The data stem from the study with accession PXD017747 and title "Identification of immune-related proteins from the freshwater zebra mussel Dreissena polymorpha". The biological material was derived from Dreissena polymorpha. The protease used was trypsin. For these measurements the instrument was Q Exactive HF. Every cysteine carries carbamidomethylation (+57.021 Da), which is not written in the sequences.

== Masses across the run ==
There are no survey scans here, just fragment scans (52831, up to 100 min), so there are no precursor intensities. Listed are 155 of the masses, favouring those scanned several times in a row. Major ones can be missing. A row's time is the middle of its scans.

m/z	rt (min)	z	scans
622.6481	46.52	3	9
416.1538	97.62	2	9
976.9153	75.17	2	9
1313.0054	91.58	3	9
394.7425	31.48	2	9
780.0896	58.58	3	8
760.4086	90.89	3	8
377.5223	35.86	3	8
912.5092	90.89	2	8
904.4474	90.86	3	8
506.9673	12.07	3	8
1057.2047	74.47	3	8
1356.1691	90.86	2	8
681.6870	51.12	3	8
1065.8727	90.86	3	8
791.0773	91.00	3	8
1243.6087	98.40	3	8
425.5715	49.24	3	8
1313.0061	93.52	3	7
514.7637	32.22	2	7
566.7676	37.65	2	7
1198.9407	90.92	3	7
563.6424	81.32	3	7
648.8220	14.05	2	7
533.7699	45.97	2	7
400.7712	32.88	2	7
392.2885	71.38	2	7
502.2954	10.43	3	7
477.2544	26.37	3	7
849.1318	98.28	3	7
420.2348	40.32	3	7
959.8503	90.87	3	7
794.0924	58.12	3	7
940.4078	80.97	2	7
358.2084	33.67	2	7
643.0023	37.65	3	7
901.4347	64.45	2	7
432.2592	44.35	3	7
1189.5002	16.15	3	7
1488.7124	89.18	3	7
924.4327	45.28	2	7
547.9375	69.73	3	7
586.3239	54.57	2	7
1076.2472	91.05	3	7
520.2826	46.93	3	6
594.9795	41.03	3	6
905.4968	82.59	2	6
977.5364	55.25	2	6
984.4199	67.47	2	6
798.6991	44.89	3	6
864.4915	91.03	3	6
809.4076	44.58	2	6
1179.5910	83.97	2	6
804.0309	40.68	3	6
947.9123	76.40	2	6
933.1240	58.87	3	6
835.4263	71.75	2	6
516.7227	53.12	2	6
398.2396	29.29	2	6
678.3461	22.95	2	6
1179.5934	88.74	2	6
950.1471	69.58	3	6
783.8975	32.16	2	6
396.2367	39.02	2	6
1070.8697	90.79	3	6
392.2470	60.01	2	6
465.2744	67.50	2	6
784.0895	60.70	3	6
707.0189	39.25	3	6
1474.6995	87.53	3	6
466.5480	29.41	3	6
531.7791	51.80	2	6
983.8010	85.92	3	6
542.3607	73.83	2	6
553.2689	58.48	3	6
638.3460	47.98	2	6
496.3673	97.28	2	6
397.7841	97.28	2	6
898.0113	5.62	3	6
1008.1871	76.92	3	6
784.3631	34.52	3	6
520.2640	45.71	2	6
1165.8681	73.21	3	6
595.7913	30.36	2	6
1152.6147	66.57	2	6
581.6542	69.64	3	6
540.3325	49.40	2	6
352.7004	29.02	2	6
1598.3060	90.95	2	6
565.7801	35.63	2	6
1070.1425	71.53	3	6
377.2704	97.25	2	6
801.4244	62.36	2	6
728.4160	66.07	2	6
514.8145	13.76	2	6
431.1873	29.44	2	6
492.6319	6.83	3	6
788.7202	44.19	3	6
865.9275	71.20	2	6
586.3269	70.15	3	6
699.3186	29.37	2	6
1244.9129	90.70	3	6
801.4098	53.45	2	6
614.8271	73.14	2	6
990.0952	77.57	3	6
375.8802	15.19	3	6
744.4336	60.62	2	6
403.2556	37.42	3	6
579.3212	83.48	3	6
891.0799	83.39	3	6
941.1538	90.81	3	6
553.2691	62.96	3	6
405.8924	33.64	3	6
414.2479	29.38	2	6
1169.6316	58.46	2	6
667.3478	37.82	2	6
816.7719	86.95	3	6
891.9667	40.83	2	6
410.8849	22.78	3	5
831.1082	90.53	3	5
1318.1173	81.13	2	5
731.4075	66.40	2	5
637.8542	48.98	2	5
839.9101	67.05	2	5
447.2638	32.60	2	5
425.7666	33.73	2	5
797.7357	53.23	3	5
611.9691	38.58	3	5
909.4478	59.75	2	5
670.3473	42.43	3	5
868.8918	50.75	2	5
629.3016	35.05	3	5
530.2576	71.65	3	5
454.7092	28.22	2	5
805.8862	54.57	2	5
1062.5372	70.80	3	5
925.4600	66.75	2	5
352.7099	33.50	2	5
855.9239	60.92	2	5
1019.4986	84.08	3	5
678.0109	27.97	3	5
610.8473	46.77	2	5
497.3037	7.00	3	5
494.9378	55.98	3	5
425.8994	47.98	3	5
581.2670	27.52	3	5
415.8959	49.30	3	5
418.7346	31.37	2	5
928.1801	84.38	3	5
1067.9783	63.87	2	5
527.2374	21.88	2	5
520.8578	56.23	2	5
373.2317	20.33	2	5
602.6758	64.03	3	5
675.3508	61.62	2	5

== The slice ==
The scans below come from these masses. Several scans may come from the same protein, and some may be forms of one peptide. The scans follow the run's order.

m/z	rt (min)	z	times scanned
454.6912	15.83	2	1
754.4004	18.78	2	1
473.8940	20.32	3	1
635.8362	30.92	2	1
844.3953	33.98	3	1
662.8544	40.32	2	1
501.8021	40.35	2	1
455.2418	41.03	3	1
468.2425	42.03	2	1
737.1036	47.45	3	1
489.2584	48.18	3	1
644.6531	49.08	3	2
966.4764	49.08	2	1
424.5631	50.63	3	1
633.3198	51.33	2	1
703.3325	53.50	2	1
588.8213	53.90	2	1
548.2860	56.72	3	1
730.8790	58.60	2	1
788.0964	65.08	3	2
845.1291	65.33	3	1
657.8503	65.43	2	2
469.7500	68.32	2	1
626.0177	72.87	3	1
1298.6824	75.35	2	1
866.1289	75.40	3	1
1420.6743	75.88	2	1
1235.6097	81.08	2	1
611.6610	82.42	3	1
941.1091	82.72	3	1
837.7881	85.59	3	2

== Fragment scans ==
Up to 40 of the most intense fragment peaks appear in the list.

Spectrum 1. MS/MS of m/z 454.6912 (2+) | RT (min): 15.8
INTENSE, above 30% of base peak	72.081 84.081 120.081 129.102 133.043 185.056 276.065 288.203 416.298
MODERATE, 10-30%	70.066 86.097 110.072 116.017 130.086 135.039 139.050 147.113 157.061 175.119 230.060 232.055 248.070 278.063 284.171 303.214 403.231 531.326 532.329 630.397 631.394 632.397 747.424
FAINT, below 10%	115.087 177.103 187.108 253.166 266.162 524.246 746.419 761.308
Ion assignments:
imm. K-NH3: 84.081
imm. H: 110.072
imm. F: 120.081
y1-H2O: 129.102
y1-NH3: 130.086
imm. C(cam): 133.043
y1: 147.113
a2: 177.103
y2-H2O: 266.162
y2: 284.171
y6: 761.308
Proposed peptide: FGEMCHK
Match confidence: 0.95
Lower-ranked matches: none

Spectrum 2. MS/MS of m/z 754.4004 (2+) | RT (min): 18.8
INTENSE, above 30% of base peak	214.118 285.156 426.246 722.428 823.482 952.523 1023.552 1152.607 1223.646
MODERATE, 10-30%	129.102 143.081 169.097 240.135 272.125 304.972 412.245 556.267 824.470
Ion assignments:
b2: 143.081
internal PA: 169.097
b3: 214.118
internal AAE: 272.125
b4: 285.156
y8(2+): 412.245
y4: 426.246
b7: 556.267
y7: 722.428
y8: 823.482
y9: 952.523
y10: 1023.552
y11: 1152.607
y12: 1223.646
Proposed peptide: AAAAAEAETPAKPGPR
Match confidence: 0.99
Lower-ranked matches: none

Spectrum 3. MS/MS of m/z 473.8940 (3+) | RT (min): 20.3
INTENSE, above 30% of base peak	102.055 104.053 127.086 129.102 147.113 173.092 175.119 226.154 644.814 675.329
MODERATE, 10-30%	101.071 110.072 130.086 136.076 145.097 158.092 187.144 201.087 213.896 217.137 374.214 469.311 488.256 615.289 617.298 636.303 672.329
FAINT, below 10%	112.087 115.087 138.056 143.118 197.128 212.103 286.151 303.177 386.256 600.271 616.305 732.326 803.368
Ion assignments:
imm. Q: 101.071
imm. E: 102.055
imm. M: 104.053
imm. R-NH3: 112.087
y1-NH3: 158.092
y1: 175.119
y2-NH3: 286.151
y2: 303.177
y3: 374.214
y4: 488.256
y5-NH3: 600.271
y10(2+): 616.305
y5: 617.298
y11-NH3(2+): 636.303
y11(2+): 644.814
y6: 732.326
b7: 803.368
Proposed peptide: MGLRTEDENAQR
Match confidence: 0.99
Lower-ranked matches: none

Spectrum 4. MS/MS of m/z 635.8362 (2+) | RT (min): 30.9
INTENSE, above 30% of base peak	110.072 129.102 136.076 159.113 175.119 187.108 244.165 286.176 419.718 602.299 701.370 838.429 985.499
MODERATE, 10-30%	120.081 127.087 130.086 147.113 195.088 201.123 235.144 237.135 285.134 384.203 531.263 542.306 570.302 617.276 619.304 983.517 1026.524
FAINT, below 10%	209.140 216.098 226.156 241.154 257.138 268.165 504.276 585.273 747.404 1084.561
Ion assignments:
imm. H: 110.072
imm. F: 120.081
a2: 159.113
y1: 175.119
b2: 187.108
internal HV-CO: 209.140
internal HV: 237.135
internal FH-CO: 257.138
b3-H2O: 268.165
internal FH: 285.134
b3: 286.176
internal VFH: 384.203
y9(2+): 419.718
y6: 531.263
a5: 542.306
b5: 570.302
y7-NH3: 585.273
y7: 602.299
y8: 701.370
y9: 838.429
y10: 985.499
y11: 1084.561
Proposed peptide: SVVFHVANGGAGR
Match confidence: 0.99
Lower-ranked matches: none

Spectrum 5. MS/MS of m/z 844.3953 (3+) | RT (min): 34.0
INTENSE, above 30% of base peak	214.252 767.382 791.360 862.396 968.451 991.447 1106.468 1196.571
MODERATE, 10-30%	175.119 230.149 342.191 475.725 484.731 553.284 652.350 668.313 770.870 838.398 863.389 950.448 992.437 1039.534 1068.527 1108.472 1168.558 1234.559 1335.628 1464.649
Ion assignments:
y1: 175.119
internal TK: 230.149
b3: 342.191
b9-H2O(2+): 475.725
b9(2+): 484.731
b5: 553.284
b6: 652.350
y11(2+): 668.313
b7: 767.382
b14(2+): 770.870
y6: 791.360
prec-H2O(3+): 838.398
y7: 862.396
b9-H2O: 950.448
b9: 968.451
y8: 991.447
y9: 1106.468
b11: 1196.571
y10: 1234.559
y11: 1335.628
y12: 1464.649
Proposed peptide: RANPNVDNSVETKDEACAWQAR
Match confidence: 0.99
Lower-ranked matches: none

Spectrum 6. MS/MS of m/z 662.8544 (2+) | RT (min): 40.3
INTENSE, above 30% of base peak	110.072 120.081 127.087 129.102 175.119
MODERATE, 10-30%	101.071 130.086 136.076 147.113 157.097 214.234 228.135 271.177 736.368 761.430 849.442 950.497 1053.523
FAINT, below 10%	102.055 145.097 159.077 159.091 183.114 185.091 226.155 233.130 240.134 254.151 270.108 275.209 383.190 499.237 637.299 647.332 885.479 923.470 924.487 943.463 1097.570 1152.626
Ion assignments:
imm. F: 120.081
a2: 129.102
y1-NH3: 130.086
y1: 147.113
b2: 157.097
b3: 228.135
y2: 275.209
y5: 637.299
y6: 736.368
y7: 849.442
y8: 950.497
y9: 1097.570
Proposed peptide: VGAFTIVCSDKK
Match confidence: 0.90
Lower-ranked matches: none

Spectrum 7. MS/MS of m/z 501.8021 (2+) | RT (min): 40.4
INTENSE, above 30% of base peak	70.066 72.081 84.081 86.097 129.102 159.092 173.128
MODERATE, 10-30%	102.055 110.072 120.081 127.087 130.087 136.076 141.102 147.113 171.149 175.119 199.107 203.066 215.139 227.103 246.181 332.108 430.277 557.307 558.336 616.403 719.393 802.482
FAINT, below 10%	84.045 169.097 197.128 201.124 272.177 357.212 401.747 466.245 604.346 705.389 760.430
Ion assignments:
imm. V: 72.081
imm. E-H2O: 84.045
imm. K-NH3: 84.081
imm. L/I: 86.097
imm. E: 102.055
y1-H2O: 129.102
y1-NH3: 130.087
y1: 147.113
imm. W: 159.092
a2: 173.128
b2: 201.124
y2: 246.181
y3-H2O: 357.212
y6(2+): 401.747
internal WLKE: 557.307
y5: 616.403
y6: 802.482
Proposed peptide: SIWLKEVK
Match confidence: 0.65
Lower-ranked matches: none

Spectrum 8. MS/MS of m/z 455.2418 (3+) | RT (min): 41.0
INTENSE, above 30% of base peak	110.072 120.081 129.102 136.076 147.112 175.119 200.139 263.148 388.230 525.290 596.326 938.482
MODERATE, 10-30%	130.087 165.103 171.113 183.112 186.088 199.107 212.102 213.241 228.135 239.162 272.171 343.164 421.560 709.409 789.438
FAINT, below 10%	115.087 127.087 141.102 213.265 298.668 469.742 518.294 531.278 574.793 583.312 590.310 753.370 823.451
Ion assignments:
imm. H: 110.072
a2: 171.113
y1: 175.119
b2: 199.107
internal NL-CO: 200.139
internal PN: 212.102
internal NL: 228.135
y5(2+): 263.148
y6(2+): 298.668
internal NLD: 343.164
y4: 388.230
y12(3+): 421.560
y9(2+): 469.742
y5: 525.290
y11-NH3(2+): 574.793
y11(2+): 583.312
y6: 596.326
y7: 709.409
y8: 823.451
y9: 938.482
Proposed peptide: TPNLDNLAHGGVR
Match confidence: 0.99
Lower-ranked matches: none

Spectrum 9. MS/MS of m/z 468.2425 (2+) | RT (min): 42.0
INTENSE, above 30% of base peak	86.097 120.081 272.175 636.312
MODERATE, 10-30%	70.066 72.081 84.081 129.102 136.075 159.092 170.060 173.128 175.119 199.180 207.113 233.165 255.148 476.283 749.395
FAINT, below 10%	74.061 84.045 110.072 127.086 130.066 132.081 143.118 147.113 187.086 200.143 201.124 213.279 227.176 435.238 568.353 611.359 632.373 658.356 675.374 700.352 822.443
Ion assignments:
imm. T: 74.061
imm. L/I: 86.097
imm. W: 159.092
y1: 175.119
a2: 272.175
y4: 476.283
y5: 636.312
y6: 749.395
Proposed peptide: WICSTIR
Match confidence: 0.99
Lower-ranked matches: none

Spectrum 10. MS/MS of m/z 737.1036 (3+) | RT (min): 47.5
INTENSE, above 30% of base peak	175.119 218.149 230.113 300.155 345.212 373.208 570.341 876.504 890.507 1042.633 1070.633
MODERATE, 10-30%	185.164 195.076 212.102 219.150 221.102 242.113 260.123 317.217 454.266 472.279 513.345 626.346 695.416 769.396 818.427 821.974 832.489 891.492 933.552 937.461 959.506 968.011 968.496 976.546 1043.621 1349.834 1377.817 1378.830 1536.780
Ion assignments:
y2: 218.149
y3: 317.217
y11(2+): 570.341
y7: 695.416
b15(2+): 821.974
y8: 832.489
b16(2+): 890.507
y10: 1042.633
b9: 1070.633
a12: 1349.834
b12: 1377.817
b12 iso1: 1378.830
Proposed peptide: ILIRPIYSNPPIHGAHIVAK
Match confidence: 0.90
Lower-ranked matches: none

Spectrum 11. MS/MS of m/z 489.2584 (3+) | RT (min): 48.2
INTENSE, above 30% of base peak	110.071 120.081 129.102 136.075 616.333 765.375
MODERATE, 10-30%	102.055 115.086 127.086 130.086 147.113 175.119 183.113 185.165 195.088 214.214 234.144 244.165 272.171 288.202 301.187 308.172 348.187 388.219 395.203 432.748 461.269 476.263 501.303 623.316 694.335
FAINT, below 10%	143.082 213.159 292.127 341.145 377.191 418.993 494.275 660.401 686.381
Ion assignments:
imm. E: 102.055
imm. H: 110.071
y1-H2O: 129.102
y1-NH3: 130.086
y1: 147.113
b2: 195.088
y2: 244.165
y3: 301.187
b3: 308.172
b4-H2O: 377.191
y4: 388.219
b4: 395.203
b5-H2O: 476.263
b5: 494.275
y5: 501.303
y6: 616.333
b6: 623.316
Proposed peptide: GHLSVENIDLSGPK
Match confidence: 0.99
Lower-ranked matches: none

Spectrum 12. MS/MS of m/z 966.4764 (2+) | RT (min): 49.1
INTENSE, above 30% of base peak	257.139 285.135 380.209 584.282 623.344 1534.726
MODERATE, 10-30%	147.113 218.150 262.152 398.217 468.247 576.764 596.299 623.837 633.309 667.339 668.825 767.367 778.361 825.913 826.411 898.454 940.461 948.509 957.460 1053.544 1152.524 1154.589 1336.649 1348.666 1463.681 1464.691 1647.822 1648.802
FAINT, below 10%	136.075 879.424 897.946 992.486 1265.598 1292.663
Ion assignments:
imm. Y: 136.075
y1: 147.113
y2: 218.150
a2: 257.139
b2: 285.135
b3-H2O: 380.209
b3: 398.217
y4: 468.247
b10(2+): 576.764
b5: 584.282
y5: 596.299
b11(2+): 633.309
y6: 667.339
b12(2+): 668.825
b14-H2O(2+): 767.367
b7: 778.361
y16(2+): 897.946
y16(2+) iso1: 898.454
y8: 940.461
prec-H2O(2+): 957.460
b9: 992.486
y9: 1053.544
b10: 1152.524
y10: 1154.589
b11: 1265.598
b12: 1336.649
y12: 1348.666
y13: 1463.681
b13: 1464.691
y14: 1534.726
y15: 1647.822
Proposed peptide: HFIADGHTLCLAQSYAK
Match confidence: 0.99
Lower-ranked matches: none

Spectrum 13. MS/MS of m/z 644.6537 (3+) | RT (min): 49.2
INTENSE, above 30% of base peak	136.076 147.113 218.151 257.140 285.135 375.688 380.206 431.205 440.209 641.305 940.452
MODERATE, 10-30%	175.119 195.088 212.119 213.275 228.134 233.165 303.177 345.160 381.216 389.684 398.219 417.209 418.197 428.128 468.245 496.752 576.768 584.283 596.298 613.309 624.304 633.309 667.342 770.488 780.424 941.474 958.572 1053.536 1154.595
The same neutral mass as scan 12, in a different charge state and at about the same time. The peaks in common include that scan's y1, y2, y4, y5, y6, y8, y9 and y10.
Ion assignments:
imm. Y: 136.076
y1: 147.113
internal GH: 195.088
y2: 218.151
a2: 257.140
b2: 285.135
internal CLA: 345.160
b3-H2O: 380.206
y3: 381.216
b7(2+): 389.684
b3: 398.219
b8-H2O(2+): 431.205
b8(2+): 440.209
y4: 468.245
b9(2+): 496.752
b10(2+): 576.768
b5: 584.283
y5: 596.298
a6: 613.309
b11-H2O(2+): 624.304
b11(2+): 633.309
b6: 641.305
y6: 667.342
y7: 780.424
y8: 940.452
y9: 1053.536
y10: 1154.595
Proposed peptide: HFIADGHTLCLAQSYAK
Match confidence: 0.99
Lower-ranked matches: none

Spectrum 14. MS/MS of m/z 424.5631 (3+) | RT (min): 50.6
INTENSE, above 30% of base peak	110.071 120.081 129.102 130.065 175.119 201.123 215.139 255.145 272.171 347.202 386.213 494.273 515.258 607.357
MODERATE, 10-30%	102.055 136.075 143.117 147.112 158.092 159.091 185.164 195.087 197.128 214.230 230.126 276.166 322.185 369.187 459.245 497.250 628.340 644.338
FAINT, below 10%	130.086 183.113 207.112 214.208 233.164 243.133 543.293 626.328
Ion assignments:
imm. E: 102.055
y1-NH3: 158.092
imm. W: 159.091
y1: 175.119
internal TI-H2O: 197.128
a2: 201.123
internal TI: 215.139
internal IE: 243.133
y2-NH3: 255.145
y2: 272.171
y3-NH3: 369.187
y3: 386.213
y4-H2O: 497.250
y4: 515.258
b4: 543.293
b5-H2O: 626.328
y5: 628.340
b5: 644.338
Proposed peptide: DIKWTIENPR
Match confidence: 0.99
Lower-ranked matches: none

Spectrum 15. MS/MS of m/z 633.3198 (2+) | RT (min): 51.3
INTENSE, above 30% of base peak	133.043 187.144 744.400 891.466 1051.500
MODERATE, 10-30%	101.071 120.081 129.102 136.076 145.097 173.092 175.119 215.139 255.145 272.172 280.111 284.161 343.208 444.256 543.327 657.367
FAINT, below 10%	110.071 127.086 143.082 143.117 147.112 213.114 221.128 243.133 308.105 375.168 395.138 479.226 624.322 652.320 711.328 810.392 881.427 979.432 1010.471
Ion assignments:
imm. F: 120.081
imm. C(cam): 133.043
internal TA-CO: 145.097
internal TA: 173.092
y1: 175.119
a2: 187.144
b2: 215.139
y2-NH3: 255.145
y2: 272.172
internal CF-CO: 280.111
internal CF: 308.105
y3: 343.208
b3: 375.168
internal CFS: 395.138
y4: 444.256
y5: 543.327
prec-H2O(2+): 624.322
y6: 657.367
y7: 744.400
y8: 891.466
y9: 1051.500
Proposed peptide: TLCFSNVTAPR
Match confidence: 0.99
Lower-ranked matches: none

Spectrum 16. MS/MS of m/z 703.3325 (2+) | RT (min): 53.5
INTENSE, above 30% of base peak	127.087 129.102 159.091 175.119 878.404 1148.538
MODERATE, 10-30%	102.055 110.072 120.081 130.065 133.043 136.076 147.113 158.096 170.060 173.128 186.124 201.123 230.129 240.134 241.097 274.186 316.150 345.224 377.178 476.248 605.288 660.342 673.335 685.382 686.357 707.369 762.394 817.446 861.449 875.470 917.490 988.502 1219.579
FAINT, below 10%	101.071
Ion assignments:
imm. E: 102.055
imm. C(cam): 133.043
imm. W: 159.091
y1: 175.119
a2: 230.129
internal EVS: 316.150
y3: 377.178
y4: 476.248
y5: 605.288
y7: 817.446
y9: 988.502
y10: 1148.538
y11: 1219.579
Proposed peptide: WACGNLVEVSDR
Match confidence: 0.99
Lower-ranked matches: none

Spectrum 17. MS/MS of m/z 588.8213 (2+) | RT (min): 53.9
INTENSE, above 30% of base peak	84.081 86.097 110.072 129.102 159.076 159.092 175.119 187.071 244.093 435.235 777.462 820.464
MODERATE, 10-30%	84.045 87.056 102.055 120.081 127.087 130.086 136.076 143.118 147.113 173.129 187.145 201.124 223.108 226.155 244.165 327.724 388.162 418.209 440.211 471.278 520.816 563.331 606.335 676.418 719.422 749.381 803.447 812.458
Ion assignments:
imm. L/I: 86.097
imm. Y: 136.076
a2: 159.076
y1: 175.119
b2: 187.071
b3: 244.093
y3-NH3: 418.209
y3: 435.235
b5-H2O: 440.211
y4: 606.335
y5: 719.422
y6-NH3: 803.447
y6: 820.464
Proposed peptide: DAGLTIK(carb)PYR
Match confidence: 0.90
Lower-ranked matches: none

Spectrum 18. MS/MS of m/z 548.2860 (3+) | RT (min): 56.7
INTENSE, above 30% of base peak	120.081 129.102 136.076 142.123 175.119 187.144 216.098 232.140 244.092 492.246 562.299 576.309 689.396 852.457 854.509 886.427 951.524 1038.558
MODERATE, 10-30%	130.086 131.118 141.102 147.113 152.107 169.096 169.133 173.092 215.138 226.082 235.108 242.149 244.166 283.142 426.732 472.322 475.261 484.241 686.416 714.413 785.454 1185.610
Ion assignments:
imm. F: 120.081
imm. Y: 136.076
y1: 175.119
a2: 187.144
b2: 215.138
internal TN: 216.098
internal NE-H2O: 226.082
y2: 232.140
internal FS: 235.108
internal NE: 244.092
y7(2+): 426.732
y4: 475.261
y5: 576.309
y6: 689.396
y7: 852.457
y8: 951.524
y9: 1038.558
Proposed peptide: LTNEFSVYLTKDGR
Match confidence: 0.99
Lower-ranked matches: none

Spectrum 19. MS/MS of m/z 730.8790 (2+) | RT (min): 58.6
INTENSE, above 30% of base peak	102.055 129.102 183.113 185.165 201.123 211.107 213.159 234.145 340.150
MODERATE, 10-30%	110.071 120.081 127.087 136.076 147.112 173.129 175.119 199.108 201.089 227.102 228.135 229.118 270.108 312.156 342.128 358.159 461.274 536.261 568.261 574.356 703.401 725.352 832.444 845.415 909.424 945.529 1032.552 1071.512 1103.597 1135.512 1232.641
Ion assignments:
a1: 102.055
y1-H2O: 129.102
y1: 147.112
internal EA: 201.089
a2: 201.123
b2-H2O: 211.107
internal IN: 228.135
b2: 229.118
y2: 234.145
b3-H2O: 340.150
b3: 358.159
y4: 461.274
y5: 574.356
y6: 703.401
y7: 832.444
y8: 945.529
y9: 1032.552
y10: 1103.597
y11: 1232.641
Proposed peptide: EVEASLEEINISK
Match confidence: 0.99
Lower-ranked matches: none

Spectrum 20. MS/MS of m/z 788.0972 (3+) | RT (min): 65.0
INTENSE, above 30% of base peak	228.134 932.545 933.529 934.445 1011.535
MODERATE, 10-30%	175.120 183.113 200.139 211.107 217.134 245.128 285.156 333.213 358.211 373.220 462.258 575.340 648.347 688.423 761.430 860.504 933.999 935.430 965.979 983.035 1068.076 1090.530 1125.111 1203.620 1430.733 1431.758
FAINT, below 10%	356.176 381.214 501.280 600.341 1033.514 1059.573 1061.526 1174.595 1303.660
Ion assignments:
a2: 200.139
b2-NH3: 211.107
internal PF-CO: 217.134
b2: 228.134
internal PF: 245.128
internal NLG: 285.156
y3: 333.213
internal PFI: 358.211
b4-NH3: 381.214
y4: 462.258
y5: 575.340
internal PFILE: 600.341
y6: 688.423
y8: 932.545
y18(2+): 983.035
y19(2+): 1011.535
y20(2+): 1068.076
y21(2+): 1125.111
b11: 1174.595
b14: 1430.733
Proposed peptide: INLGVGAYRDDAGKPFILESVK
Match confidence: 0.99
Lower-ranked matches: none

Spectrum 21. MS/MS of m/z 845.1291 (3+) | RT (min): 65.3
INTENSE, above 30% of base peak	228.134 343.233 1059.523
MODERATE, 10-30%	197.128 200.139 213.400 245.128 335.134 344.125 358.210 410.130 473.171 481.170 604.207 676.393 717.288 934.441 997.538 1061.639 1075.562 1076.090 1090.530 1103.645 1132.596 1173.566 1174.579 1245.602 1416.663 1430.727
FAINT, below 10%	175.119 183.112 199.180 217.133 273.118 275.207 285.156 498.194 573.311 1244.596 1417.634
Ion assignments: -
Proposed peptide: unassigned

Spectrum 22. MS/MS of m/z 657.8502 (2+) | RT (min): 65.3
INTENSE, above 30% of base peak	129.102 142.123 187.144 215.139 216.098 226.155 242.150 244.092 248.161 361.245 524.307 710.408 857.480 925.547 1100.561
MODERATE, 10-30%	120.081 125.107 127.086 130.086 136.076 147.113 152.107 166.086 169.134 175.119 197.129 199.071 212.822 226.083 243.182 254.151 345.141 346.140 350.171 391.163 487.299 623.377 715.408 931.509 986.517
Compared with scan 18, the neutral mass is about 328.15 Da lighter. Recurring here: that scan's b2. Moved by the same mass: scan 18's y4 to 147.113 (y1 here), y5 to 248.161 (y2 here), y6 to 361.245 (y3 here), y7 to 524.307 (y4 here), y8 to 623.377 (y5 here).
Ion assignments:
imm. F: 120.081
y1-H2O: 129.102
y1-NH3: 130.086
imm. Y: 136.076
y1: 147.113
a2: 187.144
b2-H2O: 197.129
b2: 215.139
internal TN: 216.098
internal NE-H2O: 226.083
internal NE: 244.092
y2: 248.161
internal TNE: 345.141
internal SVY: 350.171
y3: 361.245
internal NEF: 391.163
y4: 524.307
y5: 623.377
y6: 710.408
y7: 857.480
y8: 986.517
y9: 1100.561
Proposed peptide: LTNEFSVYLTK
Match confidence: 0.99
Lower-ranked matches: none

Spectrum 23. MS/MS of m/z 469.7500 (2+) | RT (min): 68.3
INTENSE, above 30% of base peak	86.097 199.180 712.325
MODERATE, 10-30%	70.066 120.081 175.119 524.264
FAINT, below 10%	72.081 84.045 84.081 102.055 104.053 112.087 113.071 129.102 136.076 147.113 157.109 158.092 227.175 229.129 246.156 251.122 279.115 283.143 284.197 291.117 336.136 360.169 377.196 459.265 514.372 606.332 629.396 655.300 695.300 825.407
Ion assignments:
imm. L/I: 86.097
imm. M: 104.053
imm. R-NH3: 112.087
imm. F: 120.081
y1-H2O: 157.109
y1-NH3: 158.092
y1: 175.119
a2: 199.180
b2: 227.175
y2-NH3: 229.129
y2: 246.156
internal MF-CO: 251.122
internal MF: 279.115
b3: 284.197
internal GMF: 336.136
y3-NH3: 360.169
y3: 377.196
y4: 524.264
y5: 655.300
y6-NH3: 695.300
y6: 712.325
y7: 825.407
Proposed peptide: LLGMFMAR
Match confidence: 0.99
Lower-ranked matches: none

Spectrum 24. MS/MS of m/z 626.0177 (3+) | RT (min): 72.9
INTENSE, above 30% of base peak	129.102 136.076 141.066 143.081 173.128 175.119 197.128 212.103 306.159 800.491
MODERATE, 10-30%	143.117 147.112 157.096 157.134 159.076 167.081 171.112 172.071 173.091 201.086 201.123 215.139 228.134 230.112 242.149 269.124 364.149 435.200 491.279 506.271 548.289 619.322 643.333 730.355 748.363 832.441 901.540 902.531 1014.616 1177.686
Ion assignments:
y1-H2O: 129.102
imm. Y: 136.076
b2-H2O: 141.066
y1: 147.112
b2: 159.076
y3-H2O(2+): 173.091
b3-H2O: 212.103
internal GVA: 228.134
b3: 230.112
internal ALG: 242.149
internal AEY: 364.149
y4: 491.279
y7: 800.491
y8: 901.540
y9: 1014.616
y10: 1177.686
Proposed peptide: GTALGVAEYLTPVLKESK
Match confidence: 0.90
Lower-ranked matches: none

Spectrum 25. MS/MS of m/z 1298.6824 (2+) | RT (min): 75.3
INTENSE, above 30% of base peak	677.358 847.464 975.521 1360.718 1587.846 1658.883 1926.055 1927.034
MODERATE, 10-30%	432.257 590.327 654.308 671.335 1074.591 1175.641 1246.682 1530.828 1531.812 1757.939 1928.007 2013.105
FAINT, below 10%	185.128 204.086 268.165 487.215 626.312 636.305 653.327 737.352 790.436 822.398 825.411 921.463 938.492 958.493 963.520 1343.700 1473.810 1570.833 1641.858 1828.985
Ion assignments:
b2: 185.128
internal PAV: 268.165
y4: 432.257
y6: 590.327
b7-H2O: 653.327
b7-NH3: 654.308
b7: 671.335
y7: 677.358
y8: 790.436
b9-NH3: 822.398
y9: 847.464
b10-NH3: 921.463
b10: 938.492
y10-NH3: 958.493
y21(2+): 963.520
y10: 975.521
y11: 1074.591
y12: 1175.641
y13: 1246.682
y14-NH3: 1343.700
y14: 1360.718
y15: 1473.810
y16: 1530.828
y17-NH3: 1570.833
y17: 1587.846
y18-NH3: 1641.858
y18: 1658.883
y19: 1757.939
y20: 1828.985
y21: 1926.055
Proposed peptide: LALGDNSPAVAGGLNATVQGISGTGSLR
Match confidence: 0.99
Lower-ranked matches: none

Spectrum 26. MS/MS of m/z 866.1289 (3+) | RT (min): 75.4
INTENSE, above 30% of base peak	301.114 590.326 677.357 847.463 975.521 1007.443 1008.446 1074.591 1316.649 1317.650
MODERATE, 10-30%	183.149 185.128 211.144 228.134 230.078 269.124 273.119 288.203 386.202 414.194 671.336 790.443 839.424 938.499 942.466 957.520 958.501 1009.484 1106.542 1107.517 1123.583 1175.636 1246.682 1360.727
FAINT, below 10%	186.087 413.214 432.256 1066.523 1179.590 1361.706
The same neutral mass as scan 25, at another charge and at about the same time. Recurring here: scan 25's y7, y8, y9, y10, y11, y12, y13 and y14.
Ion assignments:
b2: 185.128
internal NA: 186.087
internal LN: 228.134
internal DN: 230.078
y2: 288.203
internal NATV: 386.202
y4: 432.256
y6: 590.326
b7: 671.336
y7: 677.357
y8: 790.443
b9: 839.424
y9: 847.463
b10: 938.499
y10-H2O: 957.520
y10-NH3: 958.501
y10: 975.521
y11: 1074.591
b13-NH3: 1106.542
b13: 1123.583
y12: 1175.636
y13: 1246.682
y14: 1360.727
Proposed peptide: LALGDNSPAVAGGLNATVQGISGTGSLR
Match confidence: 0.99
Lower-ranked matches: none

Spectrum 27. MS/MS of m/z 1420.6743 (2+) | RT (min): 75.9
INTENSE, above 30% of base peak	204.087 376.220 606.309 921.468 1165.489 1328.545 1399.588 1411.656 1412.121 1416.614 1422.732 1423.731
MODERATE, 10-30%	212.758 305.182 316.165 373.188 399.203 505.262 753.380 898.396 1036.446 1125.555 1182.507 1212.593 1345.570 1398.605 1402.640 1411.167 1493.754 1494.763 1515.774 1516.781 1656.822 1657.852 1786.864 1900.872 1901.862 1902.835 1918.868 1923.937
Ion assignments:
y3: 305.182
internal FPA: 316.165
b3: 373.188
y4: 376.220
y5: 505.262
y6: 606.309
y7: 753.380
b8-H2O: 898.396
y9: 921.468
b9-NH3: 1036.446
y11: 1125.555
b10-NH3: 1165.489
b10: 1182.507
y12: 1212.593
b11-NH3: 1328.545
b11: 1345.570
b12-H2O: 1398.605
b12-NH3: 1399.588
prec-NH3(2+): 1411.167
b12: 1416.614
y14: 1422.732
y14 iso1: 1423.731
y15: 1493.754
y15 iso1: 1494.763
y16: 1656.822
Proposed peptide: QMIEEGLDHEYAPISGFPAFTEASAK via the M+2 peak
Match confidence: 0.90
Lower-ranked matches: none

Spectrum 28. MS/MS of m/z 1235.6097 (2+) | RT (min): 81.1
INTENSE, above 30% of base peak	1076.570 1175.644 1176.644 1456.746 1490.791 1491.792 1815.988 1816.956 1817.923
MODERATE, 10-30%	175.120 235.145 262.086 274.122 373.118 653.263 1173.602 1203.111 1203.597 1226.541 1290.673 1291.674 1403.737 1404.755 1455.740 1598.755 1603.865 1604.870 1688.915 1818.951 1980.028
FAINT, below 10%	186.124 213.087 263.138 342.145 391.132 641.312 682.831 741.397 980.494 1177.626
Ion assignments:
y1: 175.120
a2: 235.145
b2: 263.138
internal ENM(ox)-H2O: 373.118
internal ENM(ox): 391.132
internal PDISLD: 641.312
b5: 653.263
y9: 1076.570
y10: 1175.644
y10 iso1: 1176.644
y11: 1290.673
y11 iso1: 1291.674
y12: 1403.737
y13: 1490.791
y13 iso1: 1491.792
y14: 1603.865
y14 iso1: 1604.870
Proposed peptide: VYENM(ox)PDISLDVPNAYTLLER via the M+2 peak
Match confidence: 0.90
Lower-ranked matches: none

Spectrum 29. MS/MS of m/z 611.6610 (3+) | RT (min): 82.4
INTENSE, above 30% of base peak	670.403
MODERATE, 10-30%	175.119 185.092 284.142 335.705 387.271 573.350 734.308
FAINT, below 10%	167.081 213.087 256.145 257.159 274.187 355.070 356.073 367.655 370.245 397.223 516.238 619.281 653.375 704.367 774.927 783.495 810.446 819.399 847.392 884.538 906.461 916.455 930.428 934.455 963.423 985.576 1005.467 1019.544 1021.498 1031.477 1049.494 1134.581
Ion assignments: -
Proposed peptide: no confident match

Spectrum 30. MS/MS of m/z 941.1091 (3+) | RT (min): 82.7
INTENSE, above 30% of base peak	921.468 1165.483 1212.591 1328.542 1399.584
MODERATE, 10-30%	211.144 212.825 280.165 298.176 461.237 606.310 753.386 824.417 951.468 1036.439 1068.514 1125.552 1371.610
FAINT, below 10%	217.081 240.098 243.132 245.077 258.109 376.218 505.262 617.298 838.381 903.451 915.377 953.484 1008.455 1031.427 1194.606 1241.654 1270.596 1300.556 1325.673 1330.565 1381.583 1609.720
Ion assignments:
internal PI: 211.144
internal IE: 243.132
internal PIS-H2O: 280.165
internal PIS: 298.176
y4: 376.218
y9(2+): 461.237
y5: 505.262
y6: 606.310
internal PAFTEA: 617.298
y8: 824.417
y9-H2O: 903.451
y9: 921.468
b9: 1036.439
y11: 1125.552
b10: 1165.483
y12: 1212.591
a11: 1300.556
y13: 1325.673
b11: 1328.542
b12-H2O: 1381.583
b12: 1399.584
b14: 1609.720
Proposed peptide: (pyro)-QMIEEGLDHEYAPISGFPAFTEASAK
Match confidence: 0.99
Lower-ranked matches: none

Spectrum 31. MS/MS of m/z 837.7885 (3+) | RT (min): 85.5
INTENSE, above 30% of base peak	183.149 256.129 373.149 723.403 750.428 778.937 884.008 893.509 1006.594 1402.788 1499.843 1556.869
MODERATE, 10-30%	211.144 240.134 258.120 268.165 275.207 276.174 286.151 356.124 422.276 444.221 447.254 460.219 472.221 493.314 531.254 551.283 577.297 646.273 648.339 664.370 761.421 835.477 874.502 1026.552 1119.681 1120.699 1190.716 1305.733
Ion assignments:
internal PL-CO: 183.149
internal PL: 211.144
b3-H2O: 256.129
internal PLG: 268.165
y2: 275.207
internal WAD: 373.149
y3: 422.276
internal SVWA: 444.221
y8(2+): 447.254
b4: 460.219
internal VWAD: 472.221
y4: 493.314
b5: 531.254
internal PLGPPD: 577.297
b6: 646.273
y6: 723.403
y14(2+): 750.428
y15(2+): 778.937
y16(2+): 835.477
y17(2+): 884.008
y8: 893.509
y9: 1006.594
y10: 1119.681
y11: 1190.716
y12: 1305.733
y13: 1402.788
y14: 1499.843
y15: 1556.869
Proposed peptide: SSVWADVPLGPPDAILGITEAFKK
Match confidence: 0.99
Lower-ranked matches: none

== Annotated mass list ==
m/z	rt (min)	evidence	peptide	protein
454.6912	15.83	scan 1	FGEMCHK	Programmed cell death protein 4 (A0A9D4LV15)
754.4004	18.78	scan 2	AAAAAEAETPAKPGPR	Staphylococcal nuclease domain-containing protein 1 (A0A9D4CJC2)
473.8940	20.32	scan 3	MGLRTEDENAQR	Staphylococcal nuclease domain-containing protein 1 (A0A9D4CJC2)
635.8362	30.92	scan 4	SVVFHVANGGAGR	Superoxide dismutase copper/zinc binding domain-containing protein (A0A9D4EWW4)
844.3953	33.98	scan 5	RANPNVDNSVETKDEACAWQAR	Staphylococcal nuclease domain-containing protein 1 (A0A9D4CJC2)
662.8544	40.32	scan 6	VGAFTIVCSDKK	Aspartate aminotransferase (A0A9D4E5F0)
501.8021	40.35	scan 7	SIWLKEVK (uncertain)	Aspartate aminotransferase (A0A9D4E5F0), if the peptide is right
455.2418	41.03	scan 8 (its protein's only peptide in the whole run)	TPNLDNLAHGGVR	Sulfatase N-terminal domain-containing protein (A0A9D4BHJ7) (rests on one peptide)
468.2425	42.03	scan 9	WICSTIR	Superoxide dismutase copper/zinc binding domain-containing protein (A0A9D4EWW4)
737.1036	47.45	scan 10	ILIRPIYSNPPIHGAHIVAK	Aspartate aminotransferase (A0A9D4E5F0)
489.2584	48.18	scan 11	GHLSVENIDLSGPK	Superoxide dismutase copper/zinc binding domain-containing protein (A0A9D4EWW4)
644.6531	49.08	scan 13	HFIADGHTLCLAQSYAK	Aspartate aminotransferase (A0A9D4E5F0)
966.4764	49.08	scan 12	HFIADGHTLCLAQSYAK	Aspartate aminotransferase (A0A9D4E5F0)
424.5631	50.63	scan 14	DIKWTIENPR	Staphylococcal nuclease domain-containing protein 1 (A0A9D4CJC2)
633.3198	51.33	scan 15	TLCFSNVTAPR	Staphylococcal nuclease domain-containing protein 1 (A0A9D4CJC2)
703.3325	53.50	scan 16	WACGNLVEVSDR	Superoxide dismutase copper/zinc binding domain-containing protein (A0A9D4EWW4)
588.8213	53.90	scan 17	DAGLTIK(carb)PYR	Aspartate aminotransferase (A0A9D4E5F0)
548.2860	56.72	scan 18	LTNEFSVYLTKDGR	Aspartate aminotransferase (A0A9D4E5F0)
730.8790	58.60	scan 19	EVEASLEEINISK	Programmed cell death protein 4 (A0A9D4LV15)
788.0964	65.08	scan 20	INLGVGAYRDDAGKPFILESVK	Aspartate aminotransferase (A0A9D4E5F0)
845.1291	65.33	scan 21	not assigned	-
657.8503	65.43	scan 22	LTNEFSVYLTK	Aspartate aminotransferase (A0A9D4E5F0)
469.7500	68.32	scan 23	LLGMFMAR	Programmed cell death protein 4 (A0A9D4LV15)
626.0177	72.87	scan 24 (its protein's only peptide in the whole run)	GTALGVAEYLTPVLKESK	Ubiquitin-like-conjugating enzyme ATG3 (A0A9D4GAJ9) (rests on one peptide)
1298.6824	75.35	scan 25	LALGDNSPAVAGGLNATVQGISGTGSLR	Aspartate aminotransferase (A0A9D4E5F0)
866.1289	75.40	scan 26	LALGDNSPAVAGGLNATVQGISGTGSLR	Aspartate aminotransferase (A0A9D4E5F0)
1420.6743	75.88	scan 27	QMIEEGLDHEYAPISGFPAFTEASAK via the M+2 peak	Aspartate aminotransferase (A0A9D4E5F0)
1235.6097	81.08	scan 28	VYENM(ox)PDISLDVPNAYTLLER via the M+2 peak	Programmed cell death protein 4 (A0A9D4LV15)
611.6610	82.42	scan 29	not assigned	-
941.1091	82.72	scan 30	(pyro)-QMIEEGLDHEYAPISGFPAFTEASAK	Aspartate aminotransferase (A0A9D4E5F0)
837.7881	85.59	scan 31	SSVWADVPLGPPDAILGITEAFKK	Aspartate aminotransferase (A0A9D4E5F0)

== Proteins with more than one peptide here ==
- Scans 1, 19, 23 and 28: 4 peptides of Programmed cell death protein 4 (DPMN_027313, A0A9D4LV15). These scans cover residues 70-82, 147-154 and 295-322 of its 356 residues.
- Scans 2, 3, 5, 14 and 15: 5 peptides of Staphylococcal nuclease domain-containing protein 1 (DPMN_051193, A0A9D4CJC2). These scans cover residues 36-46, 50-71, 130-141, 171-180 and 376-391 of its 907 residues.
- Scans 4, 9, 11 and 16: 4 peptides of Superoxide dismutase copper/zinc binding domain-containing protein (DPMN_165304, A0A9D4EWW4). These scans cover residues 75-88, 413-419, 733-744 and 884-896 of its 1017 residues.
- Scans 6, 10, 12, 13, 17, 18, 20, 22, 25, 26, 27, 30 and 31: 10 peptides of Aspartate aminotransferase (DPMN_173417, A0A9D4E5F0). These scans cover residues 30-53, 60-81, 86-139, 171-180, 263-279, 288-299, 310-329 and 394-407 of its 437 residues. Scan 7 may belong here too.